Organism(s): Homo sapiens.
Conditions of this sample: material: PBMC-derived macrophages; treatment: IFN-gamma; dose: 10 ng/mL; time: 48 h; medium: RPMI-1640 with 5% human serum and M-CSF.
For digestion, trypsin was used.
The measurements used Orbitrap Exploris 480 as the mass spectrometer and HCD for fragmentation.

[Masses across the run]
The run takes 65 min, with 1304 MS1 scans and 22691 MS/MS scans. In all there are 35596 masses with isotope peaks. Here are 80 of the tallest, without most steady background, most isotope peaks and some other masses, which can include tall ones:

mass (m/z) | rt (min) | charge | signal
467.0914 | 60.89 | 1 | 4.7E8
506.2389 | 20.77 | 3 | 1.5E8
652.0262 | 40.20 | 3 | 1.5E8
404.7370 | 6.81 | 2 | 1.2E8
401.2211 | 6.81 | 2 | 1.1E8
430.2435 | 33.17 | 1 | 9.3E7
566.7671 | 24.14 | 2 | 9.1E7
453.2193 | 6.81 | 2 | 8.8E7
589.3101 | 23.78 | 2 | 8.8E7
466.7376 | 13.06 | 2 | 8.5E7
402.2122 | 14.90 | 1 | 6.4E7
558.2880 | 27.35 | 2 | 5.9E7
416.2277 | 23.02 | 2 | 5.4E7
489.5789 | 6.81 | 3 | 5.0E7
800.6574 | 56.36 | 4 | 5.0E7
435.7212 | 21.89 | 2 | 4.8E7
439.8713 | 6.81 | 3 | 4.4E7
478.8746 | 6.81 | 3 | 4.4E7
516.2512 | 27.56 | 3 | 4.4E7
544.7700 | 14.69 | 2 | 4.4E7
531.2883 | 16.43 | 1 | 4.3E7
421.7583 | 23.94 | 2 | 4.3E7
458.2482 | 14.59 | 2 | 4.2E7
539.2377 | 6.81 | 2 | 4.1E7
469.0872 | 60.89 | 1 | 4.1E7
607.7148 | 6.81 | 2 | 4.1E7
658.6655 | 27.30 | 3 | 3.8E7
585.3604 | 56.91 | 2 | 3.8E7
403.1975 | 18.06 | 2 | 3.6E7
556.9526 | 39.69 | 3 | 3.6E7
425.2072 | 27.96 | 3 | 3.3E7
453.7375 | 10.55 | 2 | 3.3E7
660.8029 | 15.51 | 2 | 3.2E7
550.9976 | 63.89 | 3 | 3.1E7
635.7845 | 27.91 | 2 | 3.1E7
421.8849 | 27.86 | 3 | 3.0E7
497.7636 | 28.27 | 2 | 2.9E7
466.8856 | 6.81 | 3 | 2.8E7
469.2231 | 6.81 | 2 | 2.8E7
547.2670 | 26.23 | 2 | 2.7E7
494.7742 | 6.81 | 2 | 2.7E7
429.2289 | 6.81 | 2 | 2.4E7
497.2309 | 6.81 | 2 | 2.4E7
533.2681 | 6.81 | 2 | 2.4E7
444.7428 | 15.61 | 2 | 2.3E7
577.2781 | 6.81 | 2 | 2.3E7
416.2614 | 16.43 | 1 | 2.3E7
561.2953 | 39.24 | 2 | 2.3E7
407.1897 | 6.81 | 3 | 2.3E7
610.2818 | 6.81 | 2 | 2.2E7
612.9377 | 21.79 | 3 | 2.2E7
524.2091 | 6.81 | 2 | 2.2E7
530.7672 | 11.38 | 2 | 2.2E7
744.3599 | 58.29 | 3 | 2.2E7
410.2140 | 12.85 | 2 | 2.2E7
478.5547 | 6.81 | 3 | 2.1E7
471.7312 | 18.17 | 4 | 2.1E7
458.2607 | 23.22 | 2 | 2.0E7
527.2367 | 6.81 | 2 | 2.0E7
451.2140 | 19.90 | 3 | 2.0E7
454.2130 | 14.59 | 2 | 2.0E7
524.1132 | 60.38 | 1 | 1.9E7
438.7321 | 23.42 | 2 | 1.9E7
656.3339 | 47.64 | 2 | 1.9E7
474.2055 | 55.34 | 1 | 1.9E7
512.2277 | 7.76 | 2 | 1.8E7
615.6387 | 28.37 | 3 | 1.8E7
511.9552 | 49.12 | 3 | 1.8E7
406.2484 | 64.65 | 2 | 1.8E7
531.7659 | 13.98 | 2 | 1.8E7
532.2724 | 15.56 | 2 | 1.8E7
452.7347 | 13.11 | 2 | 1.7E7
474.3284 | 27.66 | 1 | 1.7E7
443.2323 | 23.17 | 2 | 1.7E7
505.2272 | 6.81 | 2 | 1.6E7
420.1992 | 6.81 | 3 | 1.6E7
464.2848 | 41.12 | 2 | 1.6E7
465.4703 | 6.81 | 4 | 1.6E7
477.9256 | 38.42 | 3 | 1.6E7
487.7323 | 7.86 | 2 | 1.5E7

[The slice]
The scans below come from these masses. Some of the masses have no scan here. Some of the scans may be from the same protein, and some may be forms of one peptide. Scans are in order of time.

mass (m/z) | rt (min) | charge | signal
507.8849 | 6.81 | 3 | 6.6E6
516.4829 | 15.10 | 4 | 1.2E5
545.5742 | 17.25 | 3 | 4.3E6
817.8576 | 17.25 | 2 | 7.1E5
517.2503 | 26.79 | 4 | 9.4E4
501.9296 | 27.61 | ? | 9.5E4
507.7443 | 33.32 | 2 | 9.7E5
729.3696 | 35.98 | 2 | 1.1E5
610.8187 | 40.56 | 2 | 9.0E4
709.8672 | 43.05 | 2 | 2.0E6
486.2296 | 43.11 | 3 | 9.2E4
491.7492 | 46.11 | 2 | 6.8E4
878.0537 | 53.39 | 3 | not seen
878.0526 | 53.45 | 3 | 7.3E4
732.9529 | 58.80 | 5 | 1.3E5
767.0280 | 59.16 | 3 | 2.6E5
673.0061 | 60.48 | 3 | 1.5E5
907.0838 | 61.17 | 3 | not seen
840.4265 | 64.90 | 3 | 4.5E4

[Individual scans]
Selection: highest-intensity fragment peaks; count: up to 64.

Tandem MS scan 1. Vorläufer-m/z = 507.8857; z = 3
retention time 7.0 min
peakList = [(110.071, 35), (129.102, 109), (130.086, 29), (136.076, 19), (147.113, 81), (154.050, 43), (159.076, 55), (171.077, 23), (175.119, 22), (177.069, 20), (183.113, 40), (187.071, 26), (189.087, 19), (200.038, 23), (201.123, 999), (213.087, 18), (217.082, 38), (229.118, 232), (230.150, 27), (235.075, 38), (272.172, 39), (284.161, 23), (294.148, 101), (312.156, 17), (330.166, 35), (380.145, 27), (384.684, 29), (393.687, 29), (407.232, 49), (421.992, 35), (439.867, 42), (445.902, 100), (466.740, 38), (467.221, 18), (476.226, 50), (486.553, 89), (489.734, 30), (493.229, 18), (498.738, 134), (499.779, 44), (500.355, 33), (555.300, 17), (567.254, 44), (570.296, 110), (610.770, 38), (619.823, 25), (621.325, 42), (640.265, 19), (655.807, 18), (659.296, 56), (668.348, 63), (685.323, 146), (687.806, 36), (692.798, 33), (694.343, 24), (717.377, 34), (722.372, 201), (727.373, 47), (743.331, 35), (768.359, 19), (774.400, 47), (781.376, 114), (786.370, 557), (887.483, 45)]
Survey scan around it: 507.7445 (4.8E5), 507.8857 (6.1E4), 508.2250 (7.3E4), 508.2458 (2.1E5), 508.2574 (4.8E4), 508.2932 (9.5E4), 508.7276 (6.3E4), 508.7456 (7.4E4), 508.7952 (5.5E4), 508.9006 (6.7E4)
Ion assignments: {"175.119": "y1+", "567.254": "y10++", "610.770": "y11++", "659.296": "y12++", "439.867": "y12+++", "687.806": "y13++", "668.348": "y5-H2O+", "655.807": "y13-CH4SO++", "177.069": "a2+", "486.553": "p-CH4SO+++"}
Putative peptide: M(ox)GPSGGEGM(ox)EPERR [30%] / M(ox)GPSGGEGMEP(ox)ERR [10%]
From: LIM and SH3 domain protein 1 (LASP1, Q14847), if the peptide is right

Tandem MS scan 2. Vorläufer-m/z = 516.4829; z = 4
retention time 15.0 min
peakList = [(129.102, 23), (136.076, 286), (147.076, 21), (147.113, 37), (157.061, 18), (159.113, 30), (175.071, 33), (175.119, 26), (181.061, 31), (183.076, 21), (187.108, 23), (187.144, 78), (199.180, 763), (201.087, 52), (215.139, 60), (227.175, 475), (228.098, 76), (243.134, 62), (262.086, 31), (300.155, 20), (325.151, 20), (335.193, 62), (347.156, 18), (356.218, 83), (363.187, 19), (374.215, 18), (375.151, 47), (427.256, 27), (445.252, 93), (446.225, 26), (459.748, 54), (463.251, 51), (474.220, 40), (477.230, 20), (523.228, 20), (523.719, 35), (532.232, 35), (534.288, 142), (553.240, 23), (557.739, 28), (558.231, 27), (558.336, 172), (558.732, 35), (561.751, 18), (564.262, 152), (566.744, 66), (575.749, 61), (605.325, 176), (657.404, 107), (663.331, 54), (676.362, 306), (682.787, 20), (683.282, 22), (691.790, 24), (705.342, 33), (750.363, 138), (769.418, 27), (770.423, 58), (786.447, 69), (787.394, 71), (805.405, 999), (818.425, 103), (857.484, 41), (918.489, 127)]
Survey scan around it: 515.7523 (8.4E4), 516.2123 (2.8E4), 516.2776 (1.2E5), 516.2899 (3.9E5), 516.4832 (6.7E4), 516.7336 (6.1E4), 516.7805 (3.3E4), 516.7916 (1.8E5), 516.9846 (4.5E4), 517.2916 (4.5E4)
Ion assignments: {"147.113": "y1+", "363.187": "y3+", "477.230": "y4+", "564.262": "y5+", "663.331": "y6+", "750.363": "y7+", "532.232": "b8++", "575.749": "b9++", "129.102": "y1-H2O+", "523.228": "b8-H2O++", "523.719": "b8-NH3++", "566.744": "b9-H2O++", "691.790": "b11-H2O++", "136.076": "imm(Y)"}
Putative peptide: QDK(cam)HYGYNSYSVSNSEK [60%] / QDKH(cam)YGYNSYSVSNSEK [15%]
From: Cathepsin B (CTSB, P07858), if the peptide is right

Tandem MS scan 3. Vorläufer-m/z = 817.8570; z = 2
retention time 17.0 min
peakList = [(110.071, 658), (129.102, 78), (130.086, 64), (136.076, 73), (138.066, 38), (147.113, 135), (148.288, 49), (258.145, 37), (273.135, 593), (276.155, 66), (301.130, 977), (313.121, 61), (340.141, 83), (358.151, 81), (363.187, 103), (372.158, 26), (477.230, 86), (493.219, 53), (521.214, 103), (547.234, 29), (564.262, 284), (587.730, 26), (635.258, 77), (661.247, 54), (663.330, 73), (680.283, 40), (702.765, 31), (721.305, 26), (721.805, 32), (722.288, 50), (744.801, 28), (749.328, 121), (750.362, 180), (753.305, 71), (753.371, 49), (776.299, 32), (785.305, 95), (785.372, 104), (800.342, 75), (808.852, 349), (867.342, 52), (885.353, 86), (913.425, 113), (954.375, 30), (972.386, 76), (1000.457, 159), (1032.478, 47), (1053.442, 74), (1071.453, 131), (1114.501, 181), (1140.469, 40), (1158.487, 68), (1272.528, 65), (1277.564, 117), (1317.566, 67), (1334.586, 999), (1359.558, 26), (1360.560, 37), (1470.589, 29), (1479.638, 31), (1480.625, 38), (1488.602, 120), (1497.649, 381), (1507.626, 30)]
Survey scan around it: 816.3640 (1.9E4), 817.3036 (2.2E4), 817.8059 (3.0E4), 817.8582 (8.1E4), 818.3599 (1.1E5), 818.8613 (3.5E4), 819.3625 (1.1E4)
Ion assignments: {"147.113": "y1+", "276.155": "y2+", "363.187": "y3+", "477.230": "y4+", "564.262": "y5+", "663.330": "y6+", "750.362": "y7+", "913.425": "y8+", "1000.457": "y9+", "1114.501": "y10+", "1277.564": "y11+", "1334.586": "y12+", "1497.649": "y13+", "749.328": "y13++", "301.130": "b2+", "358.151": "b3+", "521.214": "b4+", "635.258": "b5+", "722.288": "b6+", "885.353": "b7+", "972.386": "b8+", "1071.453": "b9+", "1158.487": "b10+", "1272.528": "b11+", "1359.558": "b12+", "680.283": "b12++", "1488.602": "b13+", "744.801": "b13++", "129.102": "y1-H2O+", "130.086": "y1-NH3+", "258.145": "y2-H2O+", "547.234": "y5-NH3+", "1317.566": "y12-NH3+", "1479.638": "y13-H2O+", "1480.625": "y13-NH3+", "340.141": "b3-H2O+", "867.342": "b7-H2O+", "954.375": "b8-H2O+", "1053.442": "b9-H2O+", "1140.469": "b10-H2O+", "1470.589": "b13-H2O+", "273.135": "a2+", "493.219": "a4+", "808.852": "p-H2O++", "110.071": "imm(H)", "136.076": "imm(Y)", "1360.560": "b12+ isotope"}
Putative peptide: HYGYNSYSVSNSEK [99%]
From: Cathepsin B (CTSB, P07858)

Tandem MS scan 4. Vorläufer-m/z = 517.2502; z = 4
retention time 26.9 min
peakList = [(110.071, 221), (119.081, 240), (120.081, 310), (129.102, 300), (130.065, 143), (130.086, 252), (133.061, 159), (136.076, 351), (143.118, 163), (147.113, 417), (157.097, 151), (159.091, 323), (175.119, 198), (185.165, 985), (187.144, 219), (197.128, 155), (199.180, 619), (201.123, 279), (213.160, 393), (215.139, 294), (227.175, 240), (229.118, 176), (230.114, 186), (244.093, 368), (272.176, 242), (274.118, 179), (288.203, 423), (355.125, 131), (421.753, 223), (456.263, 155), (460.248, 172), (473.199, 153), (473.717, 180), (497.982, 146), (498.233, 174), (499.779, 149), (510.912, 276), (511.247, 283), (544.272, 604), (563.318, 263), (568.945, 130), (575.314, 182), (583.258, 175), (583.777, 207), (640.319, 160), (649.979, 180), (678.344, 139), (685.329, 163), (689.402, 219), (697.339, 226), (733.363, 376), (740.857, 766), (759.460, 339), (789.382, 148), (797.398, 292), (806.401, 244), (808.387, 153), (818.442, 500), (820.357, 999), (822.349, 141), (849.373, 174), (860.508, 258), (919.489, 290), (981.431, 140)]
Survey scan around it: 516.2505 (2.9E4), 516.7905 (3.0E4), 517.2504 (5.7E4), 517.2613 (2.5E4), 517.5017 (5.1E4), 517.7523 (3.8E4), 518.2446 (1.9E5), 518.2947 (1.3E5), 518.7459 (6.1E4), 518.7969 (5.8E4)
Ion assignments: {"147.113": "y1+", "981.431": "y7+", "583.777": "y8++", "640.319": "y9++", "697.339": "y10++", "740.857": "y11++", "797.398": "y12++", "230.114": "b2+", "473.199": "b4+", "129.102": "y1-H2O+", "130.086": "y1-NH3+", "110.071": "imm(H)", "120.081": "imm(F)", "136.076": "imm(Y)"}
Putative peptide: TQDQISNIK(cam)YHEEFEK [90%]
From: LIM and SH3 domain protein 1 (LASP1, Q14847)

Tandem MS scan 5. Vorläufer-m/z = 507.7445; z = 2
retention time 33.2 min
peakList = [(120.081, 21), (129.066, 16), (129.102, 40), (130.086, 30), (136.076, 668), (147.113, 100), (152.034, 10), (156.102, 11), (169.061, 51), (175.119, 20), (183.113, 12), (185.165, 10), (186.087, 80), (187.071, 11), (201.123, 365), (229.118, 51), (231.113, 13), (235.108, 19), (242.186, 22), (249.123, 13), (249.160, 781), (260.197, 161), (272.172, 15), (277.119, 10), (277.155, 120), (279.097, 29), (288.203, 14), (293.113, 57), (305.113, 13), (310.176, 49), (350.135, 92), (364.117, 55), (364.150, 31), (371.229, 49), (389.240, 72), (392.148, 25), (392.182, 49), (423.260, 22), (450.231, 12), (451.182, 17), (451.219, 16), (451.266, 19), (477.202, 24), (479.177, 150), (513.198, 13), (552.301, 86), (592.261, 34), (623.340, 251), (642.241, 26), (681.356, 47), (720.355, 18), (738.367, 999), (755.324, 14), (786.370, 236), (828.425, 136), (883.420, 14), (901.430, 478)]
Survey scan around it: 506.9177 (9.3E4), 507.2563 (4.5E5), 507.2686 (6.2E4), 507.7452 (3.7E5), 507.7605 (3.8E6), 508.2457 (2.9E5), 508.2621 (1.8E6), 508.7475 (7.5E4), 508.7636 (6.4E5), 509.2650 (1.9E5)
Ion assignments: {"147.113": "y1+", "310.176": "y2+", "423.260": "y3+", "552.301": "y4+", "623.340": "y5+", "786.370": "y6+", "450.231": "y7++", "229.118": "b2+", "392.148": "b3+", "129.102": "y1-H2O+", "130.086": "y1-NH3+", "201.123": "a2+", "364.150": "a3+", "364.117": "internal M(diox)AE", "477.202": "internal IM(diox)AE", "136.076": "imm(Y)"}
Putative peptide: DIM(diox)AEIYK [90%]
From: Cathepsin B (CTSB, P07858)

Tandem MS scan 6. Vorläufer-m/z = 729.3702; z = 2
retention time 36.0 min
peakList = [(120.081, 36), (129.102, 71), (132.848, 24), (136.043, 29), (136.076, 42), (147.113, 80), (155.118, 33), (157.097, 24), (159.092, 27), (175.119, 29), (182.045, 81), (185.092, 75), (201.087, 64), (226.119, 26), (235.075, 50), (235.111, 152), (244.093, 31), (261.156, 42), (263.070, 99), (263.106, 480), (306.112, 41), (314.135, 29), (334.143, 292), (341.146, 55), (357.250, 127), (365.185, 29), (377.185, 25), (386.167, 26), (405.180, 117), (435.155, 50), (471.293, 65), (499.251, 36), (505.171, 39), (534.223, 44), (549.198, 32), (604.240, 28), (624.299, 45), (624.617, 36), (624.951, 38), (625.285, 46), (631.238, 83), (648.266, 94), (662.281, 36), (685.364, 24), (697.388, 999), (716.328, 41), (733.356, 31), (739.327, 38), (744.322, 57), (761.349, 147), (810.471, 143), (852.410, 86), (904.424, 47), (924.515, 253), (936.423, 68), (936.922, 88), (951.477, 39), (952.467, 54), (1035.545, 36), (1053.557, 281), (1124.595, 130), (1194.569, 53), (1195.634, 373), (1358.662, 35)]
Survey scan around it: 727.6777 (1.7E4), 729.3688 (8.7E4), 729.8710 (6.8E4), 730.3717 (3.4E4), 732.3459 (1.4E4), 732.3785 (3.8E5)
Ion assignments: {"147.113": "y1+", "357.250": "y3+", "471.293": "y4+", "697.388": "y6+", "810.471": "y7+", "924.515": "y8+", "1053.557": "y9+", "1124.595": "y10+", "1195.634": "y11+", "1358.662": "y12+", "263.106": "b2+", "334.143": "b3+", "405.180": "b4+", "534.223": "b5+", "648.266": "b6+", "761.349": "b7+", "129.102": "y1-H2O+", "1035.545": "y9-H2O+", "631.238": "b6-NH3+", "744.322": "b7-NH3+", "235.111": "a2+", "377.185": "a4+", "733.356": "a7+", "201.087": "internal AE", "235.075": "internal M(diox)A", "244.093": "internal EN", "306.112": "internal M(diox)AA", "341.146": "internal PEN", "386.167": "internal AAEN", "435.155": "internal M(diox)AAE"}
Putative peptide: VM(diox)AAENIPENPLK [90%]
From: Signal transducer and activator of transcription 1-alpha/beta (STAT1, P42224)

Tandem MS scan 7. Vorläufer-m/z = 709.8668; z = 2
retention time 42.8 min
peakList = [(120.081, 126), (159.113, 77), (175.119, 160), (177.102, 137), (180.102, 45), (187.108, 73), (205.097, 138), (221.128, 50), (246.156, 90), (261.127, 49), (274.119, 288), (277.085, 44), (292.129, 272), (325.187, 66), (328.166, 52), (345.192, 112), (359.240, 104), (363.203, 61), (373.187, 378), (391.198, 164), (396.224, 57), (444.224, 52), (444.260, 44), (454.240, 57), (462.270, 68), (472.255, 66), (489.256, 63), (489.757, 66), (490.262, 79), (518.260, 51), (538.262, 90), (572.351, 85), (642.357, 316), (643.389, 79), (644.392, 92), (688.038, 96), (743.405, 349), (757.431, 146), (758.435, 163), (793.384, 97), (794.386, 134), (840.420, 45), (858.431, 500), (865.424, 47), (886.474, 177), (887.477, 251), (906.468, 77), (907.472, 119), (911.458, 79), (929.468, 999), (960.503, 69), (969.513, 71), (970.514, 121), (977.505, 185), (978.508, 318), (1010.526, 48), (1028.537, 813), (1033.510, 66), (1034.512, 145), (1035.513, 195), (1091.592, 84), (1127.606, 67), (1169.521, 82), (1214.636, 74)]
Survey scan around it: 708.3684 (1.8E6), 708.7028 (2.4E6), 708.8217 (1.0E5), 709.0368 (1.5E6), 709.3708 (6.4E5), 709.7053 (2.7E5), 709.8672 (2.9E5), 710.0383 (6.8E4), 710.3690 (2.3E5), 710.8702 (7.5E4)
Ion assignments: {"175.119": "y1+", "642.357": "y5+", "743.405": "y6+", "858.431": "y7+", "929.468": "y8+", "1028.537": "y9+", "1127.606": "y10+", "1214.636": "y11+", "205.097": "b2+", "292.129": "b3+", "391.198": "b4+", "490.262": "b5+", "363.203": "y6-H2O++", "840.420": "y7-H2O+", "911.458": "y8-H2O+", "1010.526": "y9-H2O+", "274.119": "b3-H2O+", "373.187": "b4-H2O+", "472.255": "b5-H2O+", "177.102": "a2+", "462.270": "a5+", "159.113": "internal SV-CO", "187.108": "internal SV", "120.081": "imm(F)"}
Putative peptide: GFSVVADTPELQR [99%]
From: LIM and SH3 domain protein 1 (LASP1, Q14847)

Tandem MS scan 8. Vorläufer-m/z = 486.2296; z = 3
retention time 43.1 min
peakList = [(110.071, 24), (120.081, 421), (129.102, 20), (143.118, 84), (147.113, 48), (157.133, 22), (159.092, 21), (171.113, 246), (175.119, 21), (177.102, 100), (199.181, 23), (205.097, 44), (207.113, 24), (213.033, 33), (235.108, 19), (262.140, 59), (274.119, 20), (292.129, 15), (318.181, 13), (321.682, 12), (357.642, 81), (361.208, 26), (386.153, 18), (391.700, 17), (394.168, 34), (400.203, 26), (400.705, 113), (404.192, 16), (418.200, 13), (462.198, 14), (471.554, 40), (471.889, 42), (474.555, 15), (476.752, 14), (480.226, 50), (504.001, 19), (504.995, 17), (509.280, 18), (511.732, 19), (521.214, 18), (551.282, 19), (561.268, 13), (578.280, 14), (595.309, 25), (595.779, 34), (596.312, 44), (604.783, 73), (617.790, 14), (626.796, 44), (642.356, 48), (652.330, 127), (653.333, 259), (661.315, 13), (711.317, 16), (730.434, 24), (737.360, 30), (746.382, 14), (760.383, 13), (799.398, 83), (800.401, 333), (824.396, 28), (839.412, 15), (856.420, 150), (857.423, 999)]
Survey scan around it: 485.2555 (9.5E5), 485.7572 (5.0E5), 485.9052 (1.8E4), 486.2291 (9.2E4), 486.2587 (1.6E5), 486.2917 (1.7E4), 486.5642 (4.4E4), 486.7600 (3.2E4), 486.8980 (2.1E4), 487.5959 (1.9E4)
Ion assignments: -
Putative peptide: none found

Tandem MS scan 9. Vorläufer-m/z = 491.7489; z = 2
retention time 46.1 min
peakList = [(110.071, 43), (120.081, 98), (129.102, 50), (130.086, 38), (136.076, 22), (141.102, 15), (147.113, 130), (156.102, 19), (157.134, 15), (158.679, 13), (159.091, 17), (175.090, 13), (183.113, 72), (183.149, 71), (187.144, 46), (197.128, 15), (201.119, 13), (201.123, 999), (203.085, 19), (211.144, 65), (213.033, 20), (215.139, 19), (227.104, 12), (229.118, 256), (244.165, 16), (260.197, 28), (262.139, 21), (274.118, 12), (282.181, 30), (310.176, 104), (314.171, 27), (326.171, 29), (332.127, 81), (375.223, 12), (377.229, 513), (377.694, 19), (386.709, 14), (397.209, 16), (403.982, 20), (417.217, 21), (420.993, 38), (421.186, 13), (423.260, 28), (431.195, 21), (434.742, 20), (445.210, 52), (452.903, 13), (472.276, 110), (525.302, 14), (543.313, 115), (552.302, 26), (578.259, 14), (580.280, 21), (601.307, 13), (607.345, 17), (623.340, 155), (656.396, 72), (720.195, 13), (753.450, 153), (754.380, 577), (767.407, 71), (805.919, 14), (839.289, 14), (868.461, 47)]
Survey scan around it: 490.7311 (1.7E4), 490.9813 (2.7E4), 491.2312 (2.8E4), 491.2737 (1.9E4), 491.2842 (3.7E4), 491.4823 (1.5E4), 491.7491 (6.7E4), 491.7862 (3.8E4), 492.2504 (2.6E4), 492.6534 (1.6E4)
Compared with scan 5, this peptide measures about 31.99 Da lighter. Shared peaks include that scan's b2+, y1+, y2+, y3+, y4+ and y5+. Shifted by that mass: scan 5's y6+ to 754.380.
Ion assignments: {"147.113": "y1+", "310.176": "y2+", "423.260": "y3+", "552.302": "y4+", "623.340": "y5+", "754.380": "y6+", "377.694": "y6++", "229.118": "b2+", "431.195": "b4+", "129.102": "y1-H2O+", "130.086": "y1-NH3+", "201.123": "a2+", "175.090": "internal MA-CO", "203.085": "internal MA", "314.171": "internal AEI", "332.127": "internal MAE", "445.210": "internal IMAE", "136.076": "imm(Y)"}
Putative peptide: DIMAEIYK [99%]
From: Cathepsin B (CTSB, P07858)

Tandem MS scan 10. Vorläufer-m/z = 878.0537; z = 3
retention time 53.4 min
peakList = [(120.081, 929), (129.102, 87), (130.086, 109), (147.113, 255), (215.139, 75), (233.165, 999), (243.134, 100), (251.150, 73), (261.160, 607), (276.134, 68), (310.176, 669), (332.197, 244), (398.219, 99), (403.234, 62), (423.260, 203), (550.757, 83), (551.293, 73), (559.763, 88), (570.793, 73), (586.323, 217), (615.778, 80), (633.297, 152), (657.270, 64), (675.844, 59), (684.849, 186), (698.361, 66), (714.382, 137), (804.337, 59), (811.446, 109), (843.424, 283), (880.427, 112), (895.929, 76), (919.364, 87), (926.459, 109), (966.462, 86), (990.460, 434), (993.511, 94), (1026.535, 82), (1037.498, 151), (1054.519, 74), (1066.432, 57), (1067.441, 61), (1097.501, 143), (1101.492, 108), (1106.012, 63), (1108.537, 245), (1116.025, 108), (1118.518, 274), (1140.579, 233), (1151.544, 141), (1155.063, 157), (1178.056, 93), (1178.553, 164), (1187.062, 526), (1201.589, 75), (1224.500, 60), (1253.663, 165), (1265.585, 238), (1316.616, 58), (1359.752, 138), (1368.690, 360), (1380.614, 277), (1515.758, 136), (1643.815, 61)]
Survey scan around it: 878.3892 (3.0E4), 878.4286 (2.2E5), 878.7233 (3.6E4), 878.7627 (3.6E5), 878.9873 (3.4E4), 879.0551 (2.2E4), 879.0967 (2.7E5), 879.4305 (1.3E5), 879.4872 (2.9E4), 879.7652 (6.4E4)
Ion assignments: {"657.270": "y5+", "804.337": "y6+", "919.364": "y7+", "1066.432": "y8+", "1224.500": "y10+", "243.134": "b2+", "1097.501": "b10+", "215.139": "a2+", "120.081": "imm(F)", "1067.441": "y8+ isotope"}
Putative peptide: LEFAQDAHGQPDVSAFDFTSM(ox)M(ox)R [90%]
From: [F-actin]-monooxygenase MICAL1 (MICAL1, Q8TDZ2)

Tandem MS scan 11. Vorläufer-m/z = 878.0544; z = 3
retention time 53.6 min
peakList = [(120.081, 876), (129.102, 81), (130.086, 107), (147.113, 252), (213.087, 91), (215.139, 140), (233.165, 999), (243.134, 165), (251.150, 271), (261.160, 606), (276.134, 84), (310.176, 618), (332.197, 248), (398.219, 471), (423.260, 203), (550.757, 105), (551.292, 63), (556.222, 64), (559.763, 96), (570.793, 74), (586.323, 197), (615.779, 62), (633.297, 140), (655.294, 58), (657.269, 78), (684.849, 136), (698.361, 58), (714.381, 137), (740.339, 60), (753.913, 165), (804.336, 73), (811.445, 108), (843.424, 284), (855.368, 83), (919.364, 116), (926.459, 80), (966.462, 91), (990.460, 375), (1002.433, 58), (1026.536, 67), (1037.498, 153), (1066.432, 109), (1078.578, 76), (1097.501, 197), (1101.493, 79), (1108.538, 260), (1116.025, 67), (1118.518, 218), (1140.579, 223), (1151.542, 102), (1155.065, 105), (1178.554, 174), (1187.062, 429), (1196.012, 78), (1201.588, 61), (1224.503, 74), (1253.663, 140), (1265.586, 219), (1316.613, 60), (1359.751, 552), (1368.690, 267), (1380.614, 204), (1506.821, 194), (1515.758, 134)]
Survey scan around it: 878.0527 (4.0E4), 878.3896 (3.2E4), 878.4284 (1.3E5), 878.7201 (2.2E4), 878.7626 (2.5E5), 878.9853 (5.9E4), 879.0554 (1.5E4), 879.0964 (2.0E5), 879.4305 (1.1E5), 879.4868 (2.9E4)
Same precursor as scan 10 and at about the same time. Shared peaks include scan 10's b2+, b10+, y5+, y6+, y7+, y8+ and y10+.
Ion assignments: {"556.222": "y4+", "657.269": "y5+", "804.336": "y6+", "919.364": "y7+", "1066.432": "y8+", "1224.503": "y10+", "243.134": "b2+", "1097.501": "b10+", "655.294": "b12++", "740.339": "y6-CH4SO+", "855.368": "y7-CH4SO+", "1002.433": "y8-CH4SO+", "215.139": "a2+", "120.081": "imm(F)"}
Putative peptide: LEFAQDAHGQPDVSAFDFTSM(ox)M(ox)R [90%]
From: [F-actin]-monooxygenase MICAL1 (MICAL1, Q8TDZ2)
Likely co-fragmented peptide: IHFPLATYAPVISAEK/2 at m/z 878.99, with y1+ 147.113, b2+ 251.150, b3+ 398.219, y10+ 1078.578, y13+ 1359.751, y14+ 1506.821

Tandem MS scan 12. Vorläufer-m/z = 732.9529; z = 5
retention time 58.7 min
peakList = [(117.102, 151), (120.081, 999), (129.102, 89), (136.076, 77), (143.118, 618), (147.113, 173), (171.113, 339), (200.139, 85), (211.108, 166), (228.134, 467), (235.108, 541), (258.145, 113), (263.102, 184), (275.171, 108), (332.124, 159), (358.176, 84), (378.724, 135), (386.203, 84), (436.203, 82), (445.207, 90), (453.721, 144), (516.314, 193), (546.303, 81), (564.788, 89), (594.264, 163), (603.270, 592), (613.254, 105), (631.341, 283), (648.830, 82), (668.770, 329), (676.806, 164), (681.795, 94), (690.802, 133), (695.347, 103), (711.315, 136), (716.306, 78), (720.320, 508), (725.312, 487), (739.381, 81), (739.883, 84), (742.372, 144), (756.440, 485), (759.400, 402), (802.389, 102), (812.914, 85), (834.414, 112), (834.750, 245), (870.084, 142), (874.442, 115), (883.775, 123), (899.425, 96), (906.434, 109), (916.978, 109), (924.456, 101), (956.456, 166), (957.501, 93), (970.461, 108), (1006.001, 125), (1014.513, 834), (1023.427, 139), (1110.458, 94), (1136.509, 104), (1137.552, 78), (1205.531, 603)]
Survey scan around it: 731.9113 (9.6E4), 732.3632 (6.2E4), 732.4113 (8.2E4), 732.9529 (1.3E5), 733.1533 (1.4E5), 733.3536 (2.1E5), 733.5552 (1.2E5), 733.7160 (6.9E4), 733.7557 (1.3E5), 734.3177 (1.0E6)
Ion assignments: {"147.113": "y1+", "275.171": "y2+", "516.314": "y4+", "631.341": "y5+", "759.400": "y6+", "906.434": "y7+", "453.721": "y7++", "956.456": "y16++", "228.134": "b2+", "870.084": "b24+++", "129.102": "y1-H2O+", "258.145": "y2-NH3+", "386.203": "y3-NH3+", "742.372": "y6-NH3+", "445.207": "y7-NH3++", "899.425": "y15-NH3++", "924.456": "y16-CH4SO++", "211.108": "b2-NH3+", "200.139": "a2+", "120.081": "imm(F)", "136.076": "imm(Y)"}
Putative peptide: VQGSC(cam)EGAHP(ox)HLLLSFPYGHLSFGFM(ox)QDLQQK [15%] / VQGSC(cam)EGAHPH(ox)LLLSFPYGHLSFGFM(ox)QDLQQK [10%] / VQGSC(cam)EGAH(ox)PHLLLSFPYGHLSFGFM(ox)QDLQQK [10%]
From: Macrosialin (CD68, P34810), if the peptide is right

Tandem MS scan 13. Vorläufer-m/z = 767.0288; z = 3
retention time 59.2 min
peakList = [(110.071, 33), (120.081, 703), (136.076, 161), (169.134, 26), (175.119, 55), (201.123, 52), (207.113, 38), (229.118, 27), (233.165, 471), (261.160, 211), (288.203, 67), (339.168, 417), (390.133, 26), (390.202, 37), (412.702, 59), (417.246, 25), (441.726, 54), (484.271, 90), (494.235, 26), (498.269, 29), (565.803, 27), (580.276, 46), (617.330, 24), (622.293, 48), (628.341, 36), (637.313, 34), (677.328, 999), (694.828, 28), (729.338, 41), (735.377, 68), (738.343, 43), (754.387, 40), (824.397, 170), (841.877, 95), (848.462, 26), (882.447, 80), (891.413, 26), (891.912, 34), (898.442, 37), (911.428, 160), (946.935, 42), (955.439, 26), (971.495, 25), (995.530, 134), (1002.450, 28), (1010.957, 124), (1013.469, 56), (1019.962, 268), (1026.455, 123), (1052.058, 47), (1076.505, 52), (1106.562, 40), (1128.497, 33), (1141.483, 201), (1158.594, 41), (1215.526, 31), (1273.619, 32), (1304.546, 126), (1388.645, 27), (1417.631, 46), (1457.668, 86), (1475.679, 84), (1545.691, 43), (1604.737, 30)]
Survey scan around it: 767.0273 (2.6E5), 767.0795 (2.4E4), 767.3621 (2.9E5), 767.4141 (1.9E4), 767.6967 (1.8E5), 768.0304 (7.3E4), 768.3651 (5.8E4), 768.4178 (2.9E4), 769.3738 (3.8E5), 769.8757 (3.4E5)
Ion assignments: {"175.119": "y1+", "288.203": "y2+", "417.246": "y3+", "580.276": "y4+", "677.328": "y5+", "339.168": "y5++", "824.397": "y6+", "412.702": "y6++", "911.428": "y7+", "1026.455": "y8+", "1141.483": "y9+", "1304.546": "y10+", "1417.631": "y11+", "1545.691": "y12+", "841.877": "y13++", "891.413": "y14++", "955.439": "y15++", "1019.962": "y16++", "1076.505": "y17++", "261.160": "b2+", "390.202": "b3+", "617.330": "b5+", "754.387": "b6+", "882.447": "b7+", "441.726": "b7++", "995.530": "b8+", "498.269": "b8++", "1158.594": "b9+", "1273.619": "b10+", "637.313": "b10++", "1388.645": "b11+", "694.828": "b11++", "1475.679": "b12+", "738.343": "b12++", "946.935": "y15-NH3++", "1010.957": "y16-H2O++", "1457.668": "b12-H2O+", "729.338": "b12-H2O++", "1604.737": "b13-H2O+", "233.165": "a2+", "390.133": "internal PM(diox)E", "494.235": "internal EQVH", "110.071": "imm(H)", "120.081": "imm(F)", "136.076": "imm(Y)", "891.912": "y14++ isotope"}
Putative peptide: FLEQVHQLYDDSFPM(diox)EIR [90%]
From: Signal transducer and activator of transcription 1-alpha/beta (STAT1, P42224)

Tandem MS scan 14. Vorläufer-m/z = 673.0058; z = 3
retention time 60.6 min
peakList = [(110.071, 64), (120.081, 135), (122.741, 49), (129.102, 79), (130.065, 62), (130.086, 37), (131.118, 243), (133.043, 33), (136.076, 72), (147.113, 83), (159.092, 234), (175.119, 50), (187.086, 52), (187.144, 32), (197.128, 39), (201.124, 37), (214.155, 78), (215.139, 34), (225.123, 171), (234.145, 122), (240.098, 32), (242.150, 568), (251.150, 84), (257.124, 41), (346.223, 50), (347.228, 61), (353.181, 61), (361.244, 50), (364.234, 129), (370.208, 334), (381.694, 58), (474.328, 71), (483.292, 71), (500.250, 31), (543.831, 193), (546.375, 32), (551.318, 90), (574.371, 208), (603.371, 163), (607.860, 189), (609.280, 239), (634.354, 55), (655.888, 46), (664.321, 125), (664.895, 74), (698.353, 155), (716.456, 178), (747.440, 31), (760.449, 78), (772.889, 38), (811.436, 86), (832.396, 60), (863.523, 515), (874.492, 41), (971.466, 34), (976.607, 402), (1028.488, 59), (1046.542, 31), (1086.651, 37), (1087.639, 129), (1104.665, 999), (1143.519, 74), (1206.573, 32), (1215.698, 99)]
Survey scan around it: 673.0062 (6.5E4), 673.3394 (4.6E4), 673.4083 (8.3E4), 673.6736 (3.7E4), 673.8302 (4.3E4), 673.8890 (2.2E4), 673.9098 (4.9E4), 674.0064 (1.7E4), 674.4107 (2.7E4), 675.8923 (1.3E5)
Ion assignments: {"147.113": "y1+", "234.145": "y2+", "347.228": "y3+", "551.318": "y5+", "698.353": "y6+", "811.436": "y7+", "971.466": "y8+", "1028.488": "y9+", "1143.519": "y10+", "251.150": "b2+", "364.234": "b3+", "574.371": "b5+", "760.449": "b6+", "874.492": "b7+", "1046.542": "b9+", "1206.573": "b10+", "129.102": "y1-H2O+", "130.086": "y1-NH3+", "634.354": "y6-CH4SO+", "747.440": "y7-CH4SO+", "346.223": "b3-H2O+", "546.375": "a5+", "110.071": "imm(H)", "120.081": "imm(F)", "133.043": "imm(C(cam))", "159.092": "imm(W)"}
Putative peptide: HLLPLWNDGC(cam)IM(ox)GFISK [99%]
From: Signal transducer and activator of transcription 1-alpha/beta (STAT1, P42224)
Likely co-fragmented peptide: LQQIFIELTLK/2 at m/z 673.41, with b2+ 242.150, y3+ 361.244, b3+ 370.208, y4+ 474.328, b4+ 483.292, y5+ 603.371, y6+ 716.456, y7+ 863.523, y8+ 976.607, y9+ 1104.665

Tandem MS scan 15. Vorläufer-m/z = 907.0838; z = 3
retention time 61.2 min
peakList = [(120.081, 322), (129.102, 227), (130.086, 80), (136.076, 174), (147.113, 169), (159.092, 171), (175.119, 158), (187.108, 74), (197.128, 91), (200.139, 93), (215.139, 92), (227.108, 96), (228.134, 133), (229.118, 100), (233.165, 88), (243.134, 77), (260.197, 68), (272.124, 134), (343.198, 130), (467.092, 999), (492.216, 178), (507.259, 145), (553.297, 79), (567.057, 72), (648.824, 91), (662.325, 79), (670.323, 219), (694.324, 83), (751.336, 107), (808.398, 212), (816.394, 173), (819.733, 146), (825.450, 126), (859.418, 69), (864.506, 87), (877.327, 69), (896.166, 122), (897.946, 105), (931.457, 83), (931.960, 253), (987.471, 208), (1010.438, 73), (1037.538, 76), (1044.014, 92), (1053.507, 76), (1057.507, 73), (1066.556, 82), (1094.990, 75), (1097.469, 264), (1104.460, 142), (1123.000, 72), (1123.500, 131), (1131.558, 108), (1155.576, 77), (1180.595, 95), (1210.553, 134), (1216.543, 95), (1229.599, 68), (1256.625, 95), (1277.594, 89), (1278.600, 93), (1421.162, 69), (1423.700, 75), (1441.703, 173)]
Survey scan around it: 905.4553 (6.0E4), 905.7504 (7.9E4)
Ion assignments: {"147.113": "y1+", "260.197": "y2+", "507.259": "y4+", "670.323": "y5+", "1277.594": "y10+", "808.398": "y13++", "228.134": "b2+", "1104.460": "b9+", "129.102": "y1-H2O+", "130.086": "y1-NH3+", "1066.556": "y9-CH4SO+", "694.324": "y11-H2O++", "200.139": "a2+", "120.081": "imm(F)", "136.076": "imm(Y)", "1278.600": "y10+ isotope"}
Putative peptide: NLQDNFQEDPIQM(ox)SM(ox)IIYSC(cam)LK [90%]
From: Signal transducer and activator of transcription 1-alpha/beta (STAT1, P42224)

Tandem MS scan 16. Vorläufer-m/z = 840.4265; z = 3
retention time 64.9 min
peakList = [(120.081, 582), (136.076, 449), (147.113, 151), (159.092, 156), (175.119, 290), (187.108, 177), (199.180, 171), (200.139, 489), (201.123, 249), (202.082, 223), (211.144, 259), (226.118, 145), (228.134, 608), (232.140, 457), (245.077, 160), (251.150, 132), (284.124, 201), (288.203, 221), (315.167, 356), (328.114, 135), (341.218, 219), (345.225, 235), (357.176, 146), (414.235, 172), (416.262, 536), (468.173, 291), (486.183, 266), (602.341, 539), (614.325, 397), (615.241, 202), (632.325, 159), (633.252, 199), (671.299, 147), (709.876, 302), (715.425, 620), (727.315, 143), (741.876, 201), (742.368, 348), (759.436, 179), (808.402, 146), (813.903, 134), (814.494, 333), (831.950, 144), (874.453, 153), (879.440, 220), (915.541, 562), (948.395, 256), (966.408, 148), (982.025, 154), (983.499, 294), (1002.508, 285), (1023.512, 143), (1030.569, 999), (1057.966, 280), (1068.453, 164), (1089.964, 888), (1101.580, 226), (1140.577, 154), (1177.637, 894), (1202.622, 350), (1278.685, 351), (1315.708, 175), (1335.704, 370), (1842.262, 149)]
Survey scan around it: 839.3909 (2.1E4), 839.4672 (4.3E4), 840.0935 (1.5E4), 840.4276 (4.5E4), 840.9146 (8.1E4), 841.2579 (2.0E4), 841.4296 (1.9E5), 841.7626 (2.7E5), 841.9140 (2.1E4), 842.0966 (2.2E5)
Ion assignments: {"147.113": "y1+", "632.325": "y5+", "874.453": "y7+", "1002.508": "y8+", "1101.580": "y9+", "1202.622": "y10+", "1315.708": "y11+", "202.082": "b2+", "315.167": "b3+", "414.235": "b4+"}
Putative peptide: NSLVAEEAELM(ox)ITVQELNLEEK as its M+1 isotope [99%]
From: [F-actin]-monooxygenase MICAL1 (MICAL1, Q8TDZ2)

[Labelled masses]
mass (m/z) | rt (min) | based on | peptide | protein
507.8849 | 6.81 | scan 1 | M(ox)GPSGGEGM(ox)EPERR (only a guess) | LASP1, if the peptide is right
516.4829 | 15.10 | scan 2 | QDK(cam)HYGYNSYSVSNSEK (uncertain) | CTSB, if the peptide is right
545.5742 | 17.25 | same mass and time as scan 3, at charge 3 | HYGYNSYSVSNSEK | CTSB
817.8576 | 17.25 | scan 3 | HYGYNSYSVSNSEK | CTSB
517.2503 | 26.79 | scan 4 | TQDQISNIK(cam)YHEEFEK | LASP1
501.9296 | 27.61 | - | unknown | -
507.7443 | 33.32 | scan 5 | DIM(diox)AEIYK | CTSB
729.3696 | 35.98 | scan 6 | VM(diox)AAENIPENPLK | STAT1
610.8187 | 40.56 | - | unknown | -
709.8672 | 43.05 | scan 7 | GFSVVADTPELQR | LASP1
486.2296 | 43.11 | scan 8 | unknown | -
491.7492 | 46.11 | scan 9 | DIMAEIYK | CTSB
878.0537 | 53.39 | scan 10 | LEFAQDAHGQPDVSAFDFTSM(ox)M(ox)R | MICAL1
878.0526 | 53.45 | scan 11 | LEFAQDAHGQPDVSAFDFTSM(ox)M(ox)R | MICAL1
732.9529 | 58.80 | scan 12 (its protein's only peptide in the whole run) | VQGSC(cam)EGAHP(ox)HLLLSFPYGHLSFGFM(ox)QDLQQK (only a guess) | CD68, if the peptide is right (rests on one peptide)
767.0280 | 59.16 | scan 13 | FLEQVHQLYDDSFPM(diox)EIR | STAT1
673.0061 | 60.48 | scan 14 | HLLPLWNDGC(cam)IM(ox)GFISK | STAT1
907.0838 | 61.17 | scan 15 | NLQDNFQEDPIQM(ox)SM(ox)IIYSC(cam)LK | STAT1
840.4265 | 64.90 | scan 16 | NSLVAEEAELM(ox)ITVQELNLEEK as its M+1 isotope | MICAL1

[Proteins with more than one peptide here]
- Scans 3, 5 and 9: 2 peptides of Cathepsin B (CTSB, P07858). These scans cover residues 224-245 of its 339 residues. Scan 2 may belong here too.
- Scans 4 and 7: 2 peptides of LIM and SH3 domain protein 1 (LASP1, Q14847). These scans cover residues 97-109 and 113-128 of its 261 residues. Scan 1 may belong here too.
- Scans 6, 13, 14 and 15: 4 peptides of Signal transducer and activator of transcription 1-alpha/beta (STAT1, P42224). These scans cover residues 14-31, 89-110, 568-584 and 653-665 of its 750 residues.
- Scans 10, 11 and 16: 2 peptides of [F-actin]-monooxygenase MICAL1 (MICAL1, Q8TDZ2). These scans cover residues 349-371 and 982-1003 of its 1067 residues.